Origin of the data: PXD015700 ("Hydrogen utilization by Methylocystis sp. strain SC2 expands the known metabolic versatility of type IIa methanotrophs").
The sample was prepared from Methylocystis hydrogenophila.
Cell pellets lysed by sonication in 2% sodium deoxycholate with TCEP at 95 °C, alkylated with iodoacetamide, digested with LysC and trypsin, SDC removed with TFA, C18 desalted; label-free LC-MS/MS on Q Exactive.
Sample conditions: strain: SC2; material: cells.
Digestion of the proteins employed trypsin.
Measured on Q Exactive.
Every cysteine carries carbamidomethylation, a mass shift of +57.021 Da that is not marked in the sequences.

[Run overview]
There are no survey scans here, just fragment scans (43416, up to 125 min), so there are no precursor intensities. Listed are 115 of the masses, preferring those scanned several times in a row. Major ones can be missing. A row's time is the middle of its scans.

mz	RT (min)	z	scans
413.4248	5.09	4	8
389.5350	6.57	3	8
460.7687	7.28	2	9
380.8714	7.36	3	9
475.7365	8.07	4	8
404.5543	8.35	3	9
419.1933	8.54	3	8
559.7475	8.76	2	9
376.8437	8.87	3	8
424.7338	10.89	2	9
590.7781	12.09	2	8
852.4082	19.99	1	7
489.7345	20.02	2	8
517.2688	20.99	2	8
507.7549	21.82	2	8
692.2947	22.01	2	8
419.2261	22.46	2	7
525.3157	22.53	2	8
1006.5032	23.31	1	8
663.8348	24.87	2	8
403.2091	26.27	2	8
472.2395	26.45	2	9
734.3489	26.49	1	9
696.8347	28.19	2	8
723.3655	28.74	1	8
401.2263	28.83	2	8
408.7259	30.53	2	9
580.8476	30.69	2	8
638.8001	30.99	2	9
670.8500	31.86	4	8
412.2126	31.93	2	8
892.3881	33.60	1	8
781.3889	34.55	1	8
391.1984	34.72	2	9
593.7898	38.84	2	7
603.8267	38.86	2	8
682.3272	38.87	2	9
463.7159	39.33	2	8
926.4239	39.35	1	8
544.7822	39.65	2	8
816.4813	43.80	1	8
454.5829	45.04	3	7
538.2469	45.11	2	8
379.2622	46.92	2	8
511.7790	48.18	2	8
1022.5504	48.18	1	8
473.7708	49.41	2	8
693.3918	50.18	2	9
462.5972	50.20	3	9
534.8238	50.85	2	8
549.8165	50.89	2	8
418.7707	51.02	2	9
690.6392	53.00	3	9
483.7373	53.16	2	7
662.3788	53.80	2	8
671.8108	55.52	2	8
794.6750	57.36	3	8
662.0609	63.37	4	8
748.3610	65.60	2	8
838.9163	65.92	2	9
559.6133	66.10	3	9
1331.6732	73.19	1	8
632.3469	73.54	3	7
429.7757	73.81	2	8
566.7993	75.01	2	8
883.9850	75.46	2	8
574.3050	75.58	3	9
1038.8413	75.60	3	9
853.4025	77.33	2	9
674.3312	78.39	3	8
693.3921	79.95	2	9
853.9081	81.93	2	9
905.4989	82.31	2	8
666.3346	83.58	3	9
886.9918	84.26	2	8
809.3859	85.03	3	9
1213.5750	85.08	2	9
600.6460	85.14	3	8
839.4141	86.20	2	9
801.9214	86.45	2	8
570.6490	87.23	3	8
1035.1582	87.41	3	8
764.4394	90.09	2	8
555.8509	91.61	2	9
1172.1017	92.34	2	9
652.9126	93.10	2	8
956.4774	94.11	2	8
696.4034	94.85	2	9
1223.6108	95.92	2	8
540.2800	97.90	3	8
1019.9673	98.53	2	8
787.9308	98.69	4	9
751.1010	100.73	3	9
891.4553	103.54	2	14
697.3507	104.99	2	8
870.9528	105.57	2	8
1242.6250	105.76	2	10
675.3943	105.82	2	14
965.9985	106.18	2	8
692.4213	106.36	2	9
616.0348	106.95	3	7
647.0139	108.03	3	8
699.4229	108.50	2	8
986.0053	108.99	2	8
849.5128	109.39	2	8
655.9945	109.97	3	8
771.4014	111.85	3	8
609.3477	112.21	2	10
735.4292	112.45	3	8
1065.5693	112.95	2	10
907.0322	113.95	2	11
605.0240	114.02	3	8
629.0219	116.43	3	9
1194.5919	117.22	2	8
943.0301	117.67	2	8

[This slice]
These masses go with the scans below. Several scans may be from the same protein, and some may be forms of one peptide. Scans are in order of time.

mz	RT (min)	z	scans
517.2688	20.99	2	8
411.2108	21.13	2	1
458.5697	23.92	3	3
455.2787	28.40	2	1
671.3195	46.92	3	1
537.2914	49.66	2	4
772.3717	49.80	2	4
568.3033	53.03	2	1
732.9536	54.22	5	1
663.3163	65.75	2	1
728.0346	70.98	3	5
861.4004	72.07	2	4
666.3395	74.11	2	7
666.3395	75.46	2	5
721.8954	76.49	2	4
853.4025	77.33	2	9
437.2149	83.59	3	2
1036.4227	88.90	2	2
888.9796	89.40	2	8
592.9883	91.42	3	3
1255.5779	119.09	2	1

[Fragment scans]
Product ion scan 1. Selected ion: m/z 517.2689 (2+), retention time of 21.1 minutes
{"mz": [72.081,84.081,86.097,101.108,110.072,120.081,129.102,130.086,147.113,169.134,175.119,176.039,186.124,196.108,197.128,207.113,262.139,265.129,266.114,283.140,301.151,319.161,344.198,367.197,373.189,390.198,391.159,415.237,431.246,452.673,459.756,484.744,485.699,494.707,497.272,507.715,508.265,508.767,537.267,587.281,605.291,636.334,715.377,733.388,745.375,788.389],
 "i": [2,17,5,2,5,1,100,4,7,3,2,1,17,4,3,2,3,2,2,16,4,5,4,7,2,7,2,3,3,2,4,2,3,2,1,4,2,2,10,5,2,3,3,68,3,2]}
Ranking:
- DGKPVFAGDK (confidence 99%)
From: Glutamine synthetase (glnA, A0A3G8M7X7, Methylocystis rosea)
Ions assigned: [(72.08, "imm. V"), (84.08, "imm. K-NH3"), (101.11, "imm. K"), (120.08, "imm. F"), (129.10, "y1-H2O"), (130.09, "y1-NH3"), (147.11, "y1"), (169.13, "internal-PV-CO"), (186.12, "internal-GK"), (197.13, "internal-PV"), (262.14, "y2"), (283.14, "b3-H2O"), (301.15, "b3"), (319.16, "y3"), (344.20, "internal-PVF"), (367.20, "y7^2"), (390.20, "y4"), (391.16, "internal-FAGD"), (415.24, "internal-PVFA"), (431.25, "y8^2"), (459.76, "y9^2"), (497.27, "b5"), (508.27, "precursor-H2O^2"), (537.27, "y5"), (587.28, "internal-PVFAGD"), (636.33, "y6"), (715.38, "b7"), (733.39, "y7")]

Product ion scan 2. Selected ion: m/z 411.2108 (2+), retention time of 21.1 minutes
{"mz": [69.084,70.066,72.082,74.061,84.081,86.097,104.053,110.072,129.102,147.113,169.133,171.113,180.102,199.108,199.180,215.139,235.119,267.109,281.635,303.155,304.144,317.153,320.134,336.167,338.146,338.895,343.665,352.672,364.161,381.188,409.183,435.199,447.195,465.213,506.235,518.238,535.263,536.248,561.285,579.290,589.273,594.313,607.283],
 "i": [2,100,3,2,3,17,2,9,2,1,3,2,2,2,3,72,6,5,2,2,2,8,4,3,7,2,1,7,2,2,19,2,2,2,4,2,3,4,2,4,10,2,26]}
Ranking:
- TPHEAAPV (confidence 98%)
From: BolA family transcriptional regulator (F7D13_10835, A0ABX6EJH6, Methylocystis rosea)
Ions assigned: [(70.07, "imm. P"), (72.08, "imm. V"), (74.06, "a1"), (110.07, "imm. H"), (171.11, "a2"), (199.11, "b2"), (215.14, "y2"), (235.12, "internal-PH"), (267.11, "internal-HE"), (303.16, "y6-H2O^2"), (304.14, "b6^2"), (320.13, "internal-HEA-H2O"), (336.17, "b3"), (338.15, "internal-HEA"), (343.67, "b7-H2O^2"), (352.67, "b7^2"), (364.16, "internal-PHE"), (409.18, "internal-HEAA"), (435.20, "internal-PHEA"), (447.20, "b4-H2O"), (465.21, "b4"), (506.24, "internal-PHEAA"), (518.24, "b5-H2O"), (536.25, "b5"), (579.29, "a6"), (589.27, "b6-H2O"), (607.28, "b6")]

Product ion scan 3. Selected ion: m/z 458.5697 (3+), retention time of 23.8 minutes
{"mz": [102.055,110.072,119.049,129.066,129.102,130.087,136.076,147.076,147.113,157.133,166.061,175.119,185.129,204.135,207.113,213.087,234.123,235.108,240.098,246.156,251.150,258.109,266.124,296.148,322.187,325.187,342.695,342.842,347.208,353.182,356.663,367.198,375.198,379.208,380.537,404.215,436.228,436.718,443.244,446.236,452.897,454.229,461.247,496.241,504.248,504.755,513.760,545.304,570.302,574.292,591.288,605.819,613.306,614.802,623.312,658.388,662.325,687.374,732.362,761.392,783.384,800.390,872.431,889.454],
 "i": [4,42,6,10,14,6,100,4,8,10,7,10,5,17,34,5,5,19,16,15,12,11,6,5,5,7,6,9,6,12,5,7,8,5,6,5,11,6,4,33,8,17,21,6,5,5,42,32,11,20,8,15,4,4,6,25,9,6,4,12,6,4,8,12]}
Ranking:
- YAIHQVAHSYGK (confidence 99%)
From: Glutamine synthetase (glnA, A0A3G8M7X7, Methylocystis rosea)
Ions assigned: [(110.07, "imm. H"), (129.10, "y1-H2O"), (130.09, "y1-NH3"), (136.08, "imm. Y"), (147.11, "y1"), (157.13, "internal-AI-CO"), (185.13, "internal-AI"), (204.14, "y2"), (207.11, "a2"), (234.12, "b4-H2O^2"), (235.11, "b2"), (251.15, "internal-IH"), (266.12, "internal-HQ"), (296.15, "y5^2"), (322.19, "internal-AIH"), (342.84, "y9^3"), (367.20, "y3"), (379.21, "internal-IHQ"), (380.54, "y10^3"), (404.22, "y11^3"), (436.23, "y8-H2O^2"), (436.72, "y8-NH3^2"), (452.90, "precursor-NH3^3"), (454.23, "y4"), (504.76, "y9-H2O^2"), (513.76, "y9^2"), (570.30, "y10^2"), (591.29, "y5"), (605.82, "y11^2"), (613.31, "b5"), (662.33, "y6"), (761.39, "y7"), (872.43, "y8-NH3"), (889.45, "y8")]

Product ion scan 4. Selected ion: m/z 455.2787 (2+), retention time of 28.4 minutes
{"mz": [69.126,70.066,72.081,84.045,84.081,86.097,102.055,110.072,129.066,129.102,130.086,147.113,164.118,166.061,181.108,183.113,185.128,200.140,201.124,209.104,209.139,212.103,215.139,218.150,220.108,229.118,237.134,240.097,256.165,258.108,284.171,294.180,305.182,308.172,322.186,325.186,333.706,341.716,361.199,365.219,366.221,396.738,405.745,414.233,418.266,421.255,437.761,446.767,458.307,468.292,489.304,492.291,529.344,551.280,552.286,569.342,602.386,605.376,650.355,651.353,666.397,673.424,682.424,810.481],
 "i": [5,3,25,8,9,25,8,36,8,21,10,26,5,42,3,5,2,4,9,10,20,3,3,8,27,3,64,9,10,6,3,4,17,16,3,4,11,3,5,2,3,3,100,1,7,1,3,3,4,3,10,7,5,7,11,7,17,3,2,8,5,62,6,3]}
Ranking:
- VHALAISAK (confidence 99%)
From: BolA family transcriptional regulator (F7D13_10835, A0ABX6EJH6, Methylocystis rosea)
Ions assigned: [(72.08, "imm. V"), (84.08, "imm. K-NH3"), (86.10, "imm. L/I"), (110.07, "imm. H"), (129.10, "y1-H2O"), (130.09, "y1-NH3"), (147.11, "y1"), (181.11, "internal-HA-CO"), (185.13, "internal-AL"), (200.14, "y2-H2O"), (201.12, "y2-NH3"), (209.10, "internal-HA"), (209.14, "a2"), (218.15, "y2"), (237.13, "b2"), (256.17, "internal-ALA"), (305.18, "y3"), (308.17, "b3"), (322.19, "internal-HAL"), (396.74, "y8-H2O^2"), (405.75, "y8^2"), (418.27, "y4"), (421.26, "b4"), (446.77, "precursor-NH3^2"), (489.30, "y5"), (492.29, "b5"), (602.39, "y6"), (605.38, "b6"), (673.42, "y7"), (810.48, "y8")]

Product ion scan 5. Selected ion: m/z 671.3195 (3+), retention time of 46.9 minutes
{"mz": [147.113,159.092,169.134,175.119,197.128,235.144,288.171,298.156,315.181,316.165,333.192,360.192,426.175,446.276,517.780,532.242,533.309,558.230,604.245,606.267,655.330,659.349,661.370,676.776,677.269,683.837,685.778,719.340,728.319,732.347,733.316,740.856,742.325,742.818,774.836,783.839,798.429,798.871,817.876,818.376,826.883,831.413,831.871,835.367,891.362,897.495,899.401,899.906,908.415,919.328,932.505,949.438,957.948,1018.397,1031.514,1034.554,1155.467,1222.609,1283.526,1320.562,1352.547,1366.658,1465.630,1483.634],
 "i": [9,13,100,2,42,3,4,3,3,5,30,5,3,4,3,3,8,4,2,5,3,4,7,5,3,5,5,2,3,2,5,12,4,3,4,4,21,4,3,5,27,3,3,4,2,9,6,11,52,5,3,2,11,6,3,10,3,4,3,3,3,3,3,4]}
Ranking:
- P[Oxidation]VFGDNGSGMHVHQSIWK (confidence 99%)
From: Glutamine synthetase (glnA, A0A3G8M7X7, Methylocystis rosea)
Ions assigned: [(147.11, "y1"), (159.09, "imm. W"), (315.18, "y2-H2O"), (316.17, "y2-NH3"), (333.19, "y2"), (360.19, "b3"), (446.28, "y3"), (517.78, "y8^2"), (532.24, "b5"), (533.31, "y4"), (558.23, "b11^2"), (655.33, "y11^2"), (661.37, "y5"), (683.84, "y12^2"), (732.35, "y13-NH3^2"), (740.86, "y13^2"), (774.84, "b15-H2O^2"), (783.84, "b15^2"), (798.43, "y6"), (817.88, "y15-H2O^2"), (818.38, "y15-NH3^2"), (826.88, "y15^2"), (831.87, "b16-NH3^2"), (897.50, "y7"), (1034.55, "y8"), (1222.61, "y10"), (1366.66, "y12")]

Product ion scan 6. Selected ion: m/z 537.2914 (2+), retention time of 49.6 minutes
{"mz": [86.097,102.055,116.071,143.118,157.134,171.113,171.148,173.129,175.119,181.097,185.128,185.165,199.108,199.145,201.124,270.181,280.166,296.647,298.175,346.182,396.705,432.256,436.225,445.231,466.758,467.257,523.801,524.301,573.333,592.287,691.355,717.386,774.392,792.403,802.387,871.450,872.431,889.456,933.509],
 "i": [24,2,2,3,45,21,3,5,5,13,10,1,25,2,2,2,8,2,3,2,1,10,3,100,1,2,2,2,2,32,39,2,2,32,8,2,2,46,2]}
Ranking:
- AIPTVCGSLR (confidence 99%)
From: Glutamine synthetase (glnA, A0A3G8M7X7, Methylocystis rosea)
Ions assigned: [(86.10, "imm. L/I"), (157.13, "a2"), (171.11, "internal-PT-CO"), (173.13, "internal-TV-CO"), (175.12, "y1"), (181.10, "internal-PT-H2O"), (185.13, "b2"), (199.11, "internal-PT"), (201.12, "internal-TV"), (280.17, "internal-PTV-H2O"), (296.65, "y5^2"), (298.18, "internal-PTV"), (346.18, "y6^2"), (396.71, "y7^2"), (432.26, "y4"), (436.23, "y8-H2O^2"), (445.23, "y8^2"), (592.29, "y5"), (691.36, "y6"), (774.39, "y7-H2O"), (792.40, "y7"), (871.45, "y8-H2O"), (872.43, "y8-NH3"), (889.46, "y8")]

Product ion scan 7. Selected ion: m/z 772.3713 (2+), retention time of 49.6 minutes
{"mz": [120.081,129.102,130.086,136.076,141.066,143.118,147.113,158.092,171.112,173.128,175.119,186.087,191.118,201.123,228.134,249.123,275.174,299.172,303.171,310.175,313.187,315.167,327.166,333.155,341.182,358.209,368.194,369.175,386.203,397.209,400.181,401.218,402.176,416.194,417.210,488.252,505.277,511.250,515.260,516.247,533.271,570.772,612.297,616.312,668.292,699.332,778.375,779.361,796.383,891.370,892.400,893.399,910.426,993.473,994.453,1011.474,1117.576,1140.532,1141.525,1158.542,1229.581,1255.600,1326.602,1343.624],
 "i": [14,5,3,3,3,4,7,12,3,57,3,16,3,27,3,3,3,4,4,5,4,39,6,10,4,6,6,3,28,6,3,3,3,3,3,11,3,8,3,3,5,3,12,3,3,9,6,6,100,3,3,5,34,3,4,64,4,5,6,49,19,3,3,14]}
Ranking:
- SLNAFTNPSTNSYK (confidence 99%)
From: Glutamine synthetase (glnA, A0A3G8M7X7, Methylocystis rosea)
Ions assigned: [(120.08, "imm. F"), (129.10, "y1-H2O"), (130.09, "y1-NH3"), (136.08, "imm. Y"), (147.11, "y1"), (158.09, "internal-NA-CO"), (173.13, "a2"), (186.09, "internal-NA"), (201.12, "b2"), (228.13, "internal-LN"), (249.12, "internal-FT"), (299.17, "internal-LNA"), (310.18, "y2"), (315.17, "b3"), (333.16, "internal-NAF"), (358.21, "a4"), (368.19, "b4-H2O"), (369.18, "b4-NH3"), (386.20, "b4"), (397.21, "y3"), (400.18, "internal-TNPS"), (505.28, "a5"), (511.25, "y4"), (515.26, "b5-H2O"), (516.25, "b5-NH3"), (533.27, "b5"), (570.77, "y10-H2O^2"), (612.30, "y5"), (616.31, "b6-H2O"), (699.33, "y6"), (778.38, "y7-H2O"), (779.36, "y7-NH3"), (796.38, "y7"), (893.40, "y8-NH3"), (910.43, "y8"), (994.45, "y9-NH3"), (1011.47, "y9"), (1140.53, "y10-H2O"), (1141.53, "y10-NH3"), (1158.54, "y10"), (1229.58, "y11"), (1326.60, "y12-NH3"), (1343.62, "y12")]

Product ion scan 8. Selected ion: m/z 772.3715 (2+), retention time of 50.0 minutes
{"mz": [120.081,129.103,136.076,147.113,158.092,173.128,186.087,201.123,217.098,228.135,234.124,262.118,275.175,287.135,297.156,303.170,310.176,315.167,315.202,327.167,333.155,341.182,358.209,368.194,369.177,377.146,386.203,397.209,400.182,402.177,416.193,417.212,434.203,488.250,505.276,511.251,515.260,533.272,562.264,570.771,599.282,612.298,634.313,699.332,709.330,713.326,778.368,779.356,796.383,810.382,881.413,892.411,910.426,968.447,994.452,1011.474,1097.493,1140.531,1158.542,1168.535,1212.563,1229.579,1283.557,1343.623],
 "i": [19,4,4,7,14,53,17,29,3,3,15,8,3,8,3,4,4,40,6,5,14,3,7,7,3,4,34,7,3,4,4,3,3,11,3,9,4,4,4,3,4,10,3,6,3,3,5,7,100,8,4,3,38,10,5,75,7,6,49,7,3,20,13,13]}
The same precursor as scan 7 and at about the same time. The peaks in common include that scan's y5, y6, y7, y8, y9, y10, y11 and y12.
Ranking:
- SLNAFTNPSTNSYK (confidence 99%)
From: Glutamine synthetase (glnA, A0A3G8M7X7, Methylocystis rosea)
Ions assigned: [(120.08, "imm. F"), (129.10, "y1-H2O"), (136.08, "imm. Y"), (147.11, "y1"), (158.09, "internal-NA-CO"), (173.13, "a2"), (186.09, "internal-NA"), (201.12, "b2"), (228.14, "internal-LN"), (297.16, "b3-H2O"), (310.18, "y2"), (315.17, "b3"), (333.16, "internal-NAF"), (358.21, "a4"), (368.19, "b4-H2O"), (369.18, "b4-NH3"), (386.20, "b4"), (397.21, "y3"), (400.18, "internal-TNPS"), (434.20, "internal-NAFT"), (505.28, "a5"), (511.25, "y4"), (515.26, "b5-H2O"), (533.27, "b5"), (570.77, "y10-H2O^2"), (612.30, "y5"), (699.33, "y6"), (778.37, "y7-H2O"), (779.36, "y7-NH3"), (796.38, "y7"), (892.41, "y8-H2O"), (910.43, "y8"), (994.45, "y9-NH3"), (1011.47, "y9"), (1140.53, "y10-H2O"), (1158.54, "y10"), (1212.56, "y11-NH3"), (1229.58, "y11"), (1343.62, "y12")]

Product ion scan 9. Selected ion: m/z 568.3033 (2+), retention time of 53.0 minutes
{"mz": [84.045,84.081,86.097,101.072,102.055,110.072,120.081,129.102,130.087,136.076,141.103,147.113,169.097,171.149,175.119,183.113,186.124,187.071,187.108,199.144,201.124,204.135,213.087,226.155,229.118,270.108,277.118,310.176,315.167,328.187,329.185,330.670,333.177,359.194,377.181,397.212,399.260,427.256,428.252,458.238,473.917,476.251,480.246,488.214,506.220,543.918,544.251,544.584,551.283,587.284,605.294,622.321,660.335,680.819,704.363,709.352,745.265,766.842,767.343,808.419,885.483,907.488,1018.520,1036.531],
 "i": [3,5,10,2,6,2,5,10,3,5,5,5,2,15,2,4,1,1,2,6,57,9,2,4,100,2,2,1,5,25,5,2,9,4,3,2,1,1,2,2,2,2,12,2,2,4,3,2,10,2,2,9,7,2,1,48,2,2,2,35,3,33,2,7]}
Ranking:
- VEVVSAAFEGK (confidence 99%)
From: BolA family transcriptional regulator (F7D13_10835, A0ABX6EJH6, Methylocystis rosea)
Ions assigned: [(84.05, "imm. E-H2O"), (84.08, "imm. K-NH3"), (102.06, "imm. E"), (120.08, "imm. F"), (129.10, "y1-H2O"), (130.09, "y1-NH3"), (147.11, "y1"), (171.15, "internal-VV-CO"), (186.12, "y2-H2O"), (187.07, "internal-EG"), (187.11, "y2-NH3"), (199.14, "internal-VV"), (201.12, "a2"), (204.14, "y2"), (229.12, "b2"), (277.12, "internal-FE"), (310.18, "b3-H2O"), (315.17, "y3-H2O"), (328.19, "b3"), (333.18, "y3"), (377.18, "internal-SAAF"), (399.26, "a4"), (427.26, "b4"), (480.25, "y4"), (551.28, "y5"), (605.29, "y6-NH3"), (622.32, "y6"), (709.35, "y7"), (808.42, "y8"), (907.49, "y9"), (1018.52, "y10-H2O"), (1036.53, "y10")]

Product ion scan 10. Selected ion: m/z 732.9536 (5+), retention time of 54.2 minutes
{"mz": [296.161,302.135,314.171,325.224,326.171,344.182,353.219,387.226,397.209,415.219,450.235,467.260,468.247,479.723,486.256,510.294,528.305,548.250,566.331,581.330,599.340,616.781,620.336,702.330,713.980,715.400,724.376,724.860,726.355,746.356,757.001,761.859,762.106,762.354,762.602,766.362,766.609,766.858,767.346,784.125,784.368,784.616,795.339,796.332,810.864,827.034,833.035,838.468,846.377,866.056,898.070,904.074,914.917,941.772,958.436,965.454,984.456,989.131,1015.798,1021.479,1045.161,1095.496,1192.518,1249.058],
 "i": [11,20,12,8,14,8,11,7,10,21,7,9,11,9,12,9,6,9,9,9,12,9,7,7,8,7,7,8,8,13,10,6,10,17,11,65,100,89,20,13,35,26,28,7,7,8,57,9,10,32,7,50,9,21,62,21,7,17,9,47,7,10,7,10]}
Ranking:
- LTQ[Deamidated]ALAPAALNVIDESHSHAGHGHHHPDGETHFR (confidence 95%)
From: BolA family transcriptional regulator (F7D13_10835, A0ABX6EJH6, Methylocystis rosea)
Ions assigned: [(302.14, "internal-TQ[Deamidated]A"), (314.17, "internal-Q[Deamidated]AL"), (326.17, "b3-H2O"), (344.18, "b3"), (353.22, "internal-ALAP"), (387.23, "a4"), (397.21, "b4-H2O"), (415.22, "b4"), (467.26, "internal-PAALN"), (479.72, "y8^2"), (510.29, "b5-H2O"), (528.31, "b5"), (548.25, "y9^2"), (566.33, "internal-PAALNV"), (581.33, "b6-H2O"), (599.34, "b6"), (616.78, "y10^2"), (713.98, "y19^3"), (746.36, "y6"), (757.00, "y20^3"), (795.34, "y21^3"), (810.86, "y14^2"), (833.04, "y22^3"), (838.47, "b9"), (846.38, "y15^2"), (866.06, "y23^3"), (904.07, "y24^3"), (914.92, "y16^2"), (941.77, "y25^3"), (958.44, "y8"), (965.45, "y26^3"), (989.13, "y27^3"), (1021.48, "y28^3"), (1045.16, "y29^3"), (1095.50, "y9"), (1192.52, "y21^2"), (1249.06, "y22^2")]

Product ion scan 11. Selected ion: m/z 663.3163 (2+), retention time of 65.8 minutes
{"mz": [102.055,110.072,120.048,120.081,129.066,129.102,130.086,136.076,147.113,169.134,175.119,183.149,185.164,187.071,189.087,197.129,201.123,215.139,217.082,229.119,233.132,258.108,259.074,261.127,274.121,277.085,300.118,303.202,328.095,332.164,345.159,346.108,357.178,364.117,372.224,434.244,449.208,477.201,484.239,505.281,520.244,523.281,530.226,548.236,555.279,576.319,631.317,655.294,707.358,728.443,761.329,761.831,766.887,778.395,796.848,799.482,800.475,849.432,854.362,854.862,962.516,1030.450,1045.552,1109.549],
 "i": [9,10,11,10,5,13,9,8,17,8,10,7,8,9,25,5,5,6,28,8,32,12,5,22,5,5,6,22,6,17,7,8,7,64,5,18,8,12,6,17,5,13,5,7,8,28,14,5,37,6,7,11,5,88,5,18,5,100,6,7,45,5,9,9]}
Ranking:
- SEM[Oxidation]LAAMAAMGVK (confidence 99%)
From: a variant or close relative of Glutamine synthetase (glnA, A0A3G8M7X7, Methylocystis rosea)
Ions assigned: [(102.06, "imm. E"), (129.10, "y1-H2O"), (130.09, "y1-NH3"), (147.11, "y1"), (189.09, "a2"), (217.08, "b2"), (233.13, "internal-M[Oxidation]L-CO"), (259.07, "internal-EM[Oxidation]-H2O"), (261.13, "internal-M[Oxidation]L"), (274.12, "internal-AAM"), (277.09, "internal-EM[Oxidation]"), (300.12, "b3-CH4SO"), (303.20, "y3"), (332.16, "internal-M[Oxidation]LA"), (345.16, "internal-AAMA"), (346.11, "b3-H2O"), (364.12, "b3"), (434.24, "y4"), (449.21, "a4"), (477.20, "b4"), (484.24, "b5-CH4SO"), (505.28, "y5"), (520.24, "a5"), (523.28, "y11-CH4SO^2"), (530.23, "b5-H2O"), (548.24, "b5"), (555.28, "y11^2"), (576.32, "y6"), (631.32, "precursor-CH4SO^2"), (707.36, "y7"), (778.40, "y8"), (849.43, "y9"), (962.52, "y10"), (1045.55, "y11-CH4SO"), (1109.55, "y11")]

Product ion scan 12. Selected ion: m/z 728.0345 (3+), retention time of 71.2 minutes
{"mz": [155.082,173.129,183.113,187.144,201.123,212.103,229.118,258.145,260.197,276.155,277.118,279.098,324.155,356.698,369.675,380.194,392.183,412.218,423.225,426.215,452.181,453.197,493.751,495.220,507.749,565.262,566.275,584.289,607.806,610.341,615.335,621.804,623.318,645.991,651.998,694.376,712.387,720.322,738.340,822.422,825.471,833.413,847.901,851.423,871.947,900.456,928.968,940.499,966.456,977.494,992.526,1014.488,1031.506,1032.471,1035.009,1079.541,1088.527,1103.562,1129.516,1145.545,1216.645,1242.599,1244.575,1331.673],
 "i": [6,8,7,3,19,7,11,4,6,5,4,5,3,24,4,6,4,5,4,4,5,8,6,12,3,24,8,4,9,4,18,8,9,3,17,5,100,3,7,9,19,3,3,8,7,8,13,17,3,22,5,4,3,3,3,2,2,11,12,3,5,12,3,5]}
Ranking:
- IDPGGPADKDLYDLPPEELK (confidence 99%)
From: Glutamine synthetase (glnA, A0A3G8M7X7, Methylocystis rosea)
Ions assigned: [(155.08, "internal-PG"), (201.12, "a2"), (212.10, "internal-PGG"), (229.12, "b2"), (260.20, "y2"), (279.10, "internal-YD"), (324.16, "internal-PPE"), (356.70, "y6^2"), (380.19, "internal-PGGPA"), (392.18, "internal-DLY"), (412.22, "internal-PADK"), (423.23, "internal-DLPP"), (426.22, "b9^2"), (453.20, "internal-PPEE"), (495.22, "internal-PGGPAD"), (615.34, "y5"), (621.80, "b12^2"), (652.00, "y18^3"), (694.38, "y6-H2O"), (712.39, "y6"), (825.47, "y7"), (833.41, "b9-H2O"), (851.42, "b9"), (871.95, "y15^2"), (900.46, "y16^2"), (928.97, "y17^2"), (940.50, "y8"), (966.46, "b10"), (977.49, "y18^2"), (1035.01, "y19^2"), (1079.54, "b11"), (1103.56, "y9"), (1216.65, "y10"), (1242.60, "b12"), (1331.67, "y11")]

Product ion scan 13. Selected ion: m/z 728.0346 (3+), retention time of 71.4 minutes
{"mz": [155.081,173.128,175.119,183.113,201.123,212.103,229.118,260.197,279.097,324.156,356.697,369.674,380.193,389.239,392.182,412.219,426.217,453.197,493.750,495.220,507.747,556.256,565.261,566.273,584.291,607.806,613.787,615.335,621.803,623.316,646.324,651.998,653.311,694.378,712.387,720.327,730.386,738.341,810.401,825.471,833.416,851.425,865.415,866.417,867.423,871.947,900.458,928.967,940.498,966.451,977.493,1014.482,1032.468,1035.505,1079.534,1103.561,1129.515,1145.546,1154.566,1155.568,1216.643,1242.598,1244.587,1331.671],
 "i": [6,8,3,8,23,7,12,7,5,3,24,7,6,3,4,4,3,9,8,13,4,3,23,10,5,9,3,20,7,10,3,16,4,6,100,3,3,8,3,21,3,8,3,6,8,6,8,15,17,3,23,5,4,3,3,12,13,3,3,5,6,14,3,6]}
Same precursor as scan 12 and at about the same time. The peaks in common include scan 12's y9, y10, y11, y15^2, y16^2, y17^2, y18^2 and y18^3.
Ranking:
- IDPGGPADKDLYDLPPEELK (confidence 99%)
From: Glutamine synthetase (glnA, A0A3G8M7X7, Methylocystis rosea)
Ions assigned: [(155.08, "internal-PG"), (201.12, "a2"), (212.10, "internal-PGG"), (229.12, "b2"), (260.20, "y2"), (279.10, "internal-YD"), (324.16, "internal-PPE"), (356.70, "y6^2"), (380.19, "internal-PGGPA"), (389.24, "y3"), (392.18, "internal-DLY"), (412.22, "internal-PADK"), (426.22, "b9^2"), (453.20, "internal-PPEE"), (495.22, "internal-PGGPAD"), (615.34, "y5"), (621.80, "b12^2"), (652.00, "y18^3"), (694.38, "y6-H2O"), (712.39, "y6"), (730.39, "y12^2"), (825.47, "y7"), (833.42, "b9-H2O"), (851.43, "b9"), (871.95, "y15^2"), (900.46, "y16^2"), (928.97, "y17^2"), (940.50, "y8"), (966.45, "b10"), (977.49, "y18^2"), (1079.53, "b11"), (1103.56, "y9"), (1216.64, "y10"), (1242.60, "b12"), (1331.67, "y11")]

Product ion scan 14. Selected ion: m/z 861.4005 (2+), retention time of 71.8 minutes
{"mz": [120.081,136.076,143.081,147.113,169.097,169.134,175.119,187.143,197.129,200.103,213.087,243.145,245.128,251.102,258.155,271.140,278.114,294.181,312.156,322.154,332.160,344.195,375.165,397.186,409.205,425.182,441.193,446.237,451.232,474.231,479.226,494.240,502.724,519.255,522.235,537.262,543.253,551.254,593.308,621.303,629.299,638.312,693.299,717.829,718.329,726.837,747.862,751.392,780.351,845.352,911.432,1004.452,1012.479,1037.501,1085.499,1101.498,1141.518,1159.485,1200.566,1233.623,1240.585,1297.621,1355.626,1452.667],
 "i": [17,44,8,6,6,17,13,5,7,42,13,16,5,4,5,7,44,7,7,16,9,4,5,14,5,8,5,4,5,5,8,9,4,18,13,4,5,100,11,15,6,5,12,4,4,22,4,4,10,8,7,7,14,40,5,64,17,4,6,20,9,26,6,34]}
Ranking:
- GGYFPVPPVDAGQDM[Oxidation]R (confidence 99%)
From: Glutamine synthetase (glnA, A0A3G8M7X7, Methylocystis rosea)
Ions assigned: [(120.08, "imm. F"), (136.08, "imm. Y"), (169.13, "internal-PV-CO"), (175.12, "y1"), (197.13, "internal-PV"), (245.13, "internal-FP"), (258.16, "y2-CH4SO"), (278.11, "b3"), (294.18, "internal-PVP"), (312.16, "internal-PVD"), (322.15, "y2"), (344.20, "internal-FPV"), (397.19, "a4"), (409.21, "internal-PPVD"), (425.18, "b4"), (494.24, "a5"), (502.72, "y9^2"), (519.26, "y10-CH4SO^2"), (522.24, "b5"), (551.25, "y10^2"), (593.31, "a6"), (621.30, "b6"), (629.30, "y6-CH4SO"), (693.30, "y6"), (1004.45, "y9"), (1037.50, "y10-CH4SO"), (1101.50, "y10"), (1200.57, "y11"), (1233.62, "y12-CH4SO"), (1297.62, "y12")]

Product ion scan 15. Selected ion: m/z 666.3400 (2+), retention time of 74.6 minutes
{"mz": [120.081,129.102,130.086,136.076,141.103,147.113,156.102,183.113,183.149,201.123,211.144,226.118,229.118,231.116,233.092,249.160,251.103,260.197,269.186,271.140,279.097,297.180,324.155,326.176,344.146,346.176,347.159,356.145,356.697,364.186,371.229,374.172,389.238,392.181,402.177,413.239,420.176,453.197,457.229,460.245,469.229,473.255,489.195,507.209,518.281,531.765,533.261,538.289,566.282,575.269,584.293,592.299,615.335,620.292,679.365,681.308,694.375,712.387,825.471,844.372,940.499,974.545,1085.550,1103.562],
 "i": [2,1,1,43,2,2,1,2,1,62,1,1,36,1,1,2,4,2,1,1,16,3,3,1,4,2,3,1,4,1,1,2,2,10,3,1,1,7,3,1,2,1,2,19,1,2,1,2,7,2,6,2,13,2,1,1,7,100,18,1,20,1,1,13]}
Compared with scan 12, this peptide measures about 850.42 Da lighter. Shared peaks include scan 12's y2, y5, y6, y6^2, y7, y8 and y9. Shifted by that mass: scan 12's b11 to 229.12 (b2 here), b12 to 392.18 (b3 here).
Ranking:
- DLYDLPPEELK (confidence 99%)
From: Glutamine synthetase (glnA, A0A3G8M7X7, Methylocystis rosea)
Ions assigned: [(129.10, "y1-H2O"), (130.09, "y1-NH3"), (136.08, "imm. Y"), (147.11, "y1"), (183.15, "internal-LP-CO"), (201.12, "a2"), (211.14, "internal-LP"), (229.12, "b2"), (251.10, "internal-YD-CO"), (260.20, "y2"), (279.10, "internal-YD"), (324.16, "internal-PPE"), (356.15, "internal-PEE"), (356.70, "y6^2"), (364.19, "a3"), (371.23, "y3-H2O"), (374.17, "b3-H2O"), (389.24, "y3"), (392.18, "b3"), (413.24, "y7^2"), (453.20, "internal-PPEE"), (469.23, "internal-PEEL"), (489.20, "b4-H2O"), (507.21, "b4"), (518.28, "y4"), (566.28, "internal-PPEEL"), (592.30, "a5"), (615.34, "y5"), (620.29, "b5"), (694.38, "y6-H2O"), (712.39, "y6"), (825.47, "y7"), (940.50, "y8"), (1085.55, "y9-H2O"), (1103.56, "y9")]

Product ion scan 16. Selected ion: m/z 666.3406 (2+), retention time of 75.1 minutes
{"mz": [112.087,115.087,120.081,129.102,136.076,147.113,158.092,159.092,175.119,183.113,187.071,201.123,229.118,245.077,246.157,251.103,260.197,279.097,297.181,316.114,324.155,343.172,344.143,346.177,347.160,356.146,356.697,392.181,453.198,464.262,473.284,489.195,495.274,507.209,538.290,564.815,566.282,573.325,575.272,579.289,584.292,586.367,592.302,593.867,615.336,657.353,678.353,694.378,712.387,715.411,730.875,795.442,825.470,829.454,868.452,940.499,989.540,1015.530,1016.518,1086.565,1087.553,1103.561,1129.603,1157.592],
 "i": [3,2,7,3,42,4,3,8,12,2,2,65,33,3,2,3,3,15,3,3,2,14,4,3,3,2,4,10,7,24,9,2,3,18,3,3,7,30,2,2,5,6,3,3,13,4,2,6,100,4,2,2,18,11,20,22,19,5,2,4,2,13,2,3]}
The same precursor as scan 15 and at about the same time. Shared peaks include that scan's y1, y2, y5, y6, y6^2, y7, y8 and y9.
Ranking:
- DLYDLPPEELK (confidence 99%)
From: Glutamine synthetase (glnA, A0A3G8M7X7, Methylocystis rosea)
Ions assigned: [(129.10, "y1-H2O"), (136.08, "imm. Y"), (147.11, "y1"), (201.12, "a2"), (229.12, "b2"), (251.10, "internal-YD-CO"), (260.20, "y2"), (279.10, "internal-YD"), (324.16, "internal-PPE"), (356.15, "internal-PEE"), (356.70, "y6^2"), (392.18, "b3"), (453.20, "internal-PPEE"), (489.20, "b4-H2O"), (507.21, "b4"), (566.28, "internal-PPEEL"), (615.34, "y5"), (694.38, "y6-H2O"), (712.39, "y6"), (825.47, "y7"), (940.50, "y8"), (1103.56, "y9")]

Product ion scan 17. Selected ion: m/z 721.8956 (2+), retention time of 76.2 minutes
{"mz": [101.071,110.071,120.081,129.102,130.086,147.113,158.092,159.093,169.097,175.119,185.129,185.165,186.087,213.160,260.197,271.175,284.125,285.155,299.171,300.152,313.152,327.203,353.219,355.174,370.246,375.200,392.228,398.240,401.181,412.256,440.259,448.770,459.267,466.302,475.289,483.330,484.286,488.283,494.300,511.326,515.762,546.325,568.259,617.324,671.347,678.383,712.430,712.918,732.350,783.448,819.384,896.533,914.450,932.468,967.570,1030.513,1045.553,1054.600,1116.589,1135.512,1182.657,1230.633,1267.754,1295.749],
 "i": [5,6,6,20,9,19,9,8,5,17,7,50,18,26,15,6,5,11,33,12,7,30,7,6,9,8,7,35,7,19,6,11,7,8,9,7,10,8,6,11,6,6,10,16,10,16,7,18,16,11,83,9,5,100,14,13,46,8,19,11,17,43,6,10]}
Ranking:
- LVNALLSDELAER (confidence 99%)
From: BolA family transcriptional regulator (F7D13_10835, A0ABX6EJH6, Methylocystis rosea)
Ions assigned: [(158.09, "y1-NH3"), (175.12, "y1"), (185.13, "internal-AL"), (185.17, "a2"), (186.09, "internal-NA"), (213.16, "b2"), (285.16, "internal-VNA"), (299.17, "internal-NAL"), (327.20, "b3"), (370.25, "a4"), (375.20, "y3"), (398.24, "b4"), (412.26, "internal-NALL"), (483.33, "a5"), (488.28, "y4"), (494.30, "b5-NH3"), (511.33, "b5"), (617.32, "y5"), (732.35, "y6"), (819.38, "y7"), (914.45, "y8-H2O"), (932.47, "y8"), (1045.55, "y9"), (1116.59, "y10"), (1230.63, "y11")]

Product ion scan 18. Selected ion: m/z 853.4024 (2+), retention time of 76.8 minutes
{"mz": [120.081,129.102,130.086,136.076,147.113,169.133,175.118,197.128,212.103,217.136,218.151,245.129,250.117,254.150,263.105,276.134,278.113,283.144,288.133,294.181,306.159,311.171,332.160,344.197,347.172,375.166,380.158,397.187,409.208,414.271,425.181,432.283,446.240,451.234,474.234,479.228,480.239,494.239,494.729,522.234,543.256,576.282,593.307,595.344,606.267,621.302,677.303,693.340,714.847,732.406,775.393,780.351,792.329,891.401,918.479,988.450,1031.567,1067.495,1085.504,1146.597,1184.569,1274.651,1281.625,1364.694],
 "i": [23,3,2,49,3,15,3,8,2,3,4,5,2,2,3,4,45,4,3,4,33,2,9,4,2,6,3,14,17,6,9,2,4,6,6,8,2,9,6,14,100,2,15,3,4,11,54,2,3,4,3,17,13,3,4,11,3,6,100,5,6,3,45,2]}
Against scan 14, the neutral mass is about 16.00 Da lighter. Recurring here: scan 14's b3, b4, b5, b6 and y1. Moved by the same mass, divided by the ion's charge: that scan's y2 to 306.16, y6 to 677.30, y9 to 988.45, y9^2 to 494.73, y10 to 1085.50.
Ranking:
- GGYFPVPPVDAGQDMR (confidence 99%)
From: Glutamine synthetase (glnA, A0A3G8M7X7, Methylocystis rosea)
Ions assigned: [(120.08, "imm. F"), (136.08, "imm. Y"), (169.13, "internal-PV-CO"), (175.12, "y1"), (197.13, "internal-PV"), (245.13, "internal-FP"), (250.12, "a3"), (278.11, "b3"), (294.18, "internal-PVP"), (306.16, "y2"), (344.20, "internal-FPV"), (397.19, "a4"), (409.21, "internal-PPVD"), (425.18, "b4"), (494.24, "a5"), (494.73, "y9^2"), (522.23, "b5"), (543.26, "y10^2"), (593.31, "a6"), (606.27, "y5"), (621.30, "b6"), (677.30, "y6"), (714.85, "y13^2"), (792.33, "y7"), (891.40, "y8"), (988.45, "y9"), (1067.50, "y10-H2O"), (1085.50, "y10"), (1184.57, "y11"), (1281.63, "y12")]

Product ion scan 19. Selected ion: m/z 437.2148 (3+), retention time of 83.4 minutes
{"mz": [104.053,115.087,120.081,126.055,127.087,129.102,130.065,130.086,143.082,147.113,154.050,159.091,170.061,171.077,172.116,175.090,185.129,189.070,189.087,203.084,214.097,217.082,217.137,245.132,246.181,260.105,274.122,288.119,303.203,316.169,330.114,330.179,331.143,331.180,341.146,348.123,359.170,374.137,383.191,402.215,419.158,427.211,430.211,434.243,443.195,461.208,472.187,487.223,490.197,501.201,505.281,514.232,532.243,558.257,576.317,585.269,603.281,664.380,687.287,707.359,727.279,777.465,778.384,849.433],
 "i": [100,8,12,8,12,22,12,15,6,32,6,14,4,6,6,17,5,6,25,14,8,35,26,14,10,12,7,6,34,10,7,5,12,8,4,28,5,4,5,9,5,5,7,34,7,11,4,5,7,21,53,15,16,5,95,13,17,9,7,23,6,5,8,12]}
Relative to scan 11, this peptide measures about 16.00 Da lighter. The peaks in common include that scan's b2, y1, y3, y4, y5, y6, y7 and y9. Moved by the same mass: that scan's b3 to 348.12, b4 to 461.21, b5 to 532.24.
Ranking:
- SEMLAAMAAMGVK (confidence 99%)
From: a variant or close relative of Glutamine synthetase (glnA, A0A3G8M7X7, Methylocystis rosea)
Ions assigned: [(104.05, "imm. M"), (115.09, "internal-AA-CO"), (129.10, "y1-H2O"), (130.09, "y1-NH3"), (143.08, "internal-AA"), (147.11, "y1"), (175.09, "internal-AM-CO"), (185.13, "internal-LA"), (189.07, "internal-MG"), (189.09, "a2"), (203.08, "internal-AM"), (217.08, "b2"), (217.14, "internal-ML-CO"), (245.13, "internal-ML"), (246.18, "y2"), (260.11, "internal-AMG"), (274.12, "internal-AAM"), (303.20, "y3"), (316.17, "internal-MLA"), (330.11, "b3-H2O"), (331.14, "internal-AAMG"), (348.12, "b3"), (434.24, "y4"), (443.20, "b4-H2O"), (461.21, "b4"), (505.28, "y5"), (514.23, "b5-H2O"), (532.24, "b5"), (576.32, "y6"), (585.27, "b6-H2O"), (603.28, "b6"), (707.36, "y7"), (849.43, "y9")]

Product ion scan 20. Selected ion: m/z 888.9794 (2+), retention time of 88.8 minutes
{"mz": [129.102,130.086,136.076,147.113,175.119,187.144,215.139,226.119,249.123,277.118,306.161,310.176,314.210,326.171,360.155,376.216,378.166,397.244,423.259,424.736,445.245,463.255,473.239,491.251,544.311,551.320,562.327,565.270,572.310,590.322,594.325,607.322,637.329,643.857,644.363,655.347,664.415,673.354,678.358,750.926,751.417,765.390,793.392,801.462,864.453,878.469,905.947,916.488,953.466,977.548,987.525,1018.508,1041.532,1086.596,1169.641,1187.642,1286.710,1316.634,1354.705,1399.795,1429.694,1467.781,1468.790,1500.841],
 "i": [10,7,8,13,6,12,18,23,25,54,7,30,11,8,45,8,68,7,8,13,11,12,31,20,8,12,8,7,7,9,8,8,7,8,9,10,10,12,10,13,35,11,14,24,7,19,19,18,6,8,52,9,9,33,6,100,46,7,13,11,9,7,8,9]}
Ranking:
- FETLVTVADHLQIYK (confidence 99%)
From: Glutamine synthetase (glnA, A0A3G8M7X7, Methylocystis rosea)
Ions assigned: [(129.10, "y1-H2O"), (130.09, "y1-NH3"), (136.08, "imm. Y"), (147.11, "y1"), (187.14, "internal-TL-CO"), (215.14, "internal-TL"), (249.12, "a2"), (277.12, "b2"), (310.18, "y2"), (314.21, "internal-TLV"), (360.16, "b3-H2O"), (378.17, "b3"), (423.26, "y3"), (463.26, "a4"), (473.24, "b4-H2O"), (491.25, "b4"), (551.32, "y4"), (562.33, "a5"), (572.31, "b5-H2O"), (590.32, "b5"), (594.33, "y10^2"), (643.86, "y11^2"), (644.36, "y11^2 iso1"), (673.35, "b6-H2O"), (750.93, "y13^2"), (801.46, "y6"), (916.49, "y7"), (987.53, "y8"), (1086.60, "y9"), (1169.64, "y10-H2O"), (1187.64, "y10"), (1286.71, "y11"), (1354.71, "b12"), (1399.80, "y12"), (1467.78, "b13"), (1468.79, "b13 iso1"), (1500.84, "y13")]

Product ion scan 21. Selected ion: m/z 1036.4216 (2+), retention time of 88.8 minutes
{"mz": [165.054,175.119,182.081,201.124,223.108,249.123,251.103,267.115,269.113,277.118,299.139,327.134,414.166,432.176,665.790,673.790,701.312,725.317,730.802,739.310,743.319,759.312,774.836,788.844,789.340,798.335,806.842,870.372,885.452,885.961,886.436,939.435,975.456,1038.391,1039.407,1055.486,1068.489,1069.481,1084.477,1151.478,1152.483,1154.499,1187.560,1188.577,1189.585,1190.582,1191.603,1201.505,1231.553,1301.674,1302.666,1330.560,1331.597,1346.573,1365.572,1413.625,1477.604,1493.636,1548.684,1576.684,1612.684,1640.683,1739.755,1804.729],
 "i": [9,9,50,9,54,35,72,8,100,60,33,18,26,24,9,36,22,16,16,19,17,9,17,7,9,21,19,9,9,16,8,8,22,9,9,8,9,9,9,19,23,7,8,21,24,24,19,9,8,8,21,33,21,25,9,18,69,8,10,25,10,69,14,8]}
Ranking:
- FEMTPHP[Oxidation]VEFDMYYSY (confidence 30%)
- FEM[Oxidation]TPHPVEFDMYYSY (confidence 10%)
- FEMTP[Oxidation]HPVEFDMYYSY (confidence 5%)
- FEMTPHPVEFDM[Oxidation]YYSY (confidence 5%)
- something unlisted (confidence 50%)
The doubt is over which residue is modified.
From: Glutamine synthetase (glnA, A0A3G8M7X7, Methylocystis rosea), if the peptide is right
Ions assigned (best match): [(182.08, "y1"), (249.12, "a2"), (251.10, "y2-H2O"), (269.11, "y2"), (277.12, "b2"), (299.14, "internal-YY-CO"), (327.13, "internal-YY"), (414.17, "y3-H2O"), (432.18, "y3"), (673.79, "b11^2"), (739.31, "b12^2"), (743.32, "b6"), (1084.48, "b9"), (1231.55, "b10"), (1346.57, "b11"), (1477.60, "b12"), (1612.68, "a13"), (1640.68, "b13")]

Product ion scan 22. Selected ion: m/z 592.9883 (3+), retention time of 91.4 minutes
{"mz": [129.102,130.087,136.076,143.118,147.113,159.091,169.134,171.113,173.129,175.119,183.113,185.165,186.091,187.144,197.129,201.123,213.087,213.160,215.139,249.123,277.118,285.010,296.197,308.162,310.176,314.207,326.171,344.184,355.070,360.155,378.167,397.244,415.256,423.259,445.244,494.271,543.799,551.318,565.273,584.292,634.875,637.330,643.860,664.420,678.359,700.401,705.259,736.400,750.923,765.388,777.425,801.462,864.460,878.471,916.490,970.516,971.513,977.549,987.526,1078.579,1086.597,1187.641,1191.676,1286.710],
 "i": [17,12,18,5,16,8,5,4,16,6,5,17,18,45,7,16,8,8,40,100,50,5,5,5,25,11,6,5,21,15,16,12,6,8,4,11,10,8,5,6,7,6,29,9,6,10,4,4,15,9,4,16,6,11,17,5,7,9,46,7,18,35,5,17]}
Same neutral mass as scan 20, at another charge, but 3 min later. Shared peaks include that scan's y6, y7, y8, y9, y10, y11, y11^2 and y13^2.
Ranking:
- FETLVTVADHLQIYK (confidence 99%)
From: Glutamine synthetase (glnA, A0A3G8M7X7, Methylocystis rosea)
Ions assigned: [(129.10, "y1-H2O"), (130.09, "y1-NH3"), (136.08, "imm. Y"), (143.12, "internal-VA-CO"), (147.11, "y1"), (171.11, "internal-VA"), (173.13, "internal-VT-CO"), (183.11, "internal-VT-H2O"), (185.17, "internal-LV-CO"), (187.14, "internal-TL-CO"), (197.13, "internal-TL-H2O"), (201.12, "internal-VT"), (213.16, "internal-LV"), (215.14, "internal-TL"), (249.12, "a2"), (277.12, "b2"), (296.20, "internal-TLV-H2O"), (310.18, "y2"), (314.21, "internal-TLV"), (326.17, "internal-ETL-H2O"), (344.18, "internal-ETL"), (360.16, "b3-H2O"), (378.17, "b3"), (415.26, "internal-TLVT"), (423.26, "y3"), (494.27, "y8^2"), (543.80, "y9^2"), (551.32, "y4"), (643.86, "y11^2"), (700.40, "y12^2"), (750.92, "y13^2"), (801.46, "y6"), (916.49, "y7"), (987.53, "y8"), (1086.60, "y9"), (1187.64, "y10"), (1286.71, "y11")]

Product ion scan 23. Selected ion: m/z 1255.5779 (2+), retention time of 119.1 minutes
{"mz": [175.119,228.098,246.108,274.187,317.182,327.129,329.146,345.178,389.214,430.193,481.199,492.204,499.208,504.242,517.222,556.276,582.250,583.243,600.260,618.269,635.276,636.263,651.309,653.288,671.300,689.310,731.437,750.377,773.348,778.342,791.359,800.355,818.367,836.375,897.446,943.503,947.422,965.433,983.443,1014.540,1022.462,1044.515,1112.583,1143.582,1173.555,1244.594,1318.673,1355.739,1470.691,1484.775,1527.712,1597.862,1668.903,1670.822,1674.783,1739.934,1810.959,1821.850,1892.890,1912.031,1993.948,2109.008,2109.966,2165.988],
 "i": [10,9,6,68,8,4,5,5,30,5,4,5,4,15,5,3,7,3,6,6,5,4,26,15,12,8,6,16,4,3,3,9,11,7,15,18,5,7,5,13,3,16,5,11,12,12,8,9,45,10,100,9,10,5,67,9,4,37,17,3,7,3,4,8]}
Ranking:
- STGVGDTAFFGPEAEFFVFDDVR (confidence 99%)
From: Glutamine synthetase (glnA, A0A3G8M7X7, Methylocystis rosea)
Ions assigned: [(175.12, "y1"), (228.10, "b3-H2O"), (246.11, "b3"), (274.19, "y2"), (317.18, "a4"), (329.15, "internal-GVGD"), (345.18, "b4"), (389.21, "y3"), (504.24, "y4"), (517.22, "b6"), (600.26, "b7-H2O"), (618.27, "b7"), (651.31, "y5"), (671.30, "b8-H2O"), (689.31, "b8"), (750.38, "y6"), (818.37, "b9-H2O"), (836.38, "b9"), (897.45, "y7"), (965.43, "b10-H2O"), (983.44, "b10"), (1022.46, "b11-H2O"), (1044.52, "y8"), (1173.56, "y9"), (1244.59, "y10"), (1470.69, "y12"), (1527.71, "y13"), (1674.78, "y14"), (1821.85, "y15"), (1892.89, "y16"), (1993.95, "y17"), (2165.99, "y19")]

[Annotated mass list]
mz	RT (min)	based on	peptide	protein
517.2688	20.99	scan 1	DGKPVFAGDK	glnA
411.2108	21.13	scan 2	TPHEAAPV	BolA family transcriptional regulator (A0ABX6EJH6)
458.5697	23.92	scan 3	YAIHQVAHSYGK	glnA
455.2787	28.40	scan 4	VHALAISAK	BolA family transcriptional regulator (A0ABX6EJH6)
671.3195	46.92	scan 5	P[Oxidation]VFGDNGSGMHVHQSIWK	glnA
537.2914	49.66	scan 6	AIPTVCGSLR	glnA
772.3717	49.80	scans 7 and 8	SLNAFTNPSTNSYK	glnA
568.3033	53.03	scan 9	VEVVSAAFEGK	BolA family transcriptional regulator (A0ABX6EJH6)
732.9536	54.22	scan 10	LTQ[Deamidated]ALAPAALNVIDESHSHAGHGHHHPDGETHFR	BolA family transcriptional regulator (A0ABX6EJH6)
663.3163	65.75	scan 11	SEM[Oxidation]LAAMAAMGVK	a variant or close relative of glnA
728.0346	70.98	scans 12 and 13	IDPGGPADKDLYDLPPEELK	glnA
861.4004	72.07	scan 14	GGYFPVPPVDAGQDM[Oxidation]R	glnA
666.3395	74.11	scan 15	DLYDLPPEELK	glnA
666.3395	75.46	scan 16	DLYDLPPEELK	glnA
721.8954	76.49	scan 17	LVNALLSDELAER	BolA family transcriptional regulator (A0ABX6EJH6)
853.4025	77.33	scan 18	GGYFPVPPVDAGQDMR	glnA
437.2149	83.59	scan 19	SEMLAAMAAMGVK	a variant or close relative of glnA
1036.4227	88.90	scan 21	FEMTPHP[Oxidation]VEFDMYYSY (only a guess)	glnA, if the peptide is right
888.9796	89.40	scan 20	FETLVTVADHLQIYK	glnA
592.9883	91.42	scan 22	FETLVTVADHLQIYK	glnA
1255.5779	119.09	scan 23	STGVGDTAFFGPEAEFFVFDDVR	glnA

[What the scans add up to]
- Scans 1, 3, 5, 6, 7, 8, 11, 12, 13, 14, 15, 16, 18, 19, 20, 22 and 23: 11 peptides of Glutamine synthetase (glnA, A0A3G8M7X7, Methylocystis rosea) or of its close relatives. Scan 21 may belong here too.
- Scans 2, 4, 9, 10 and 17: 5 peptides of BolA family transcriptional regulator (F7D13_10835, A0ABX6EJH6, Methylocystis rosea). These scans cover residues 17-61 and 69-98 of its 98 residues.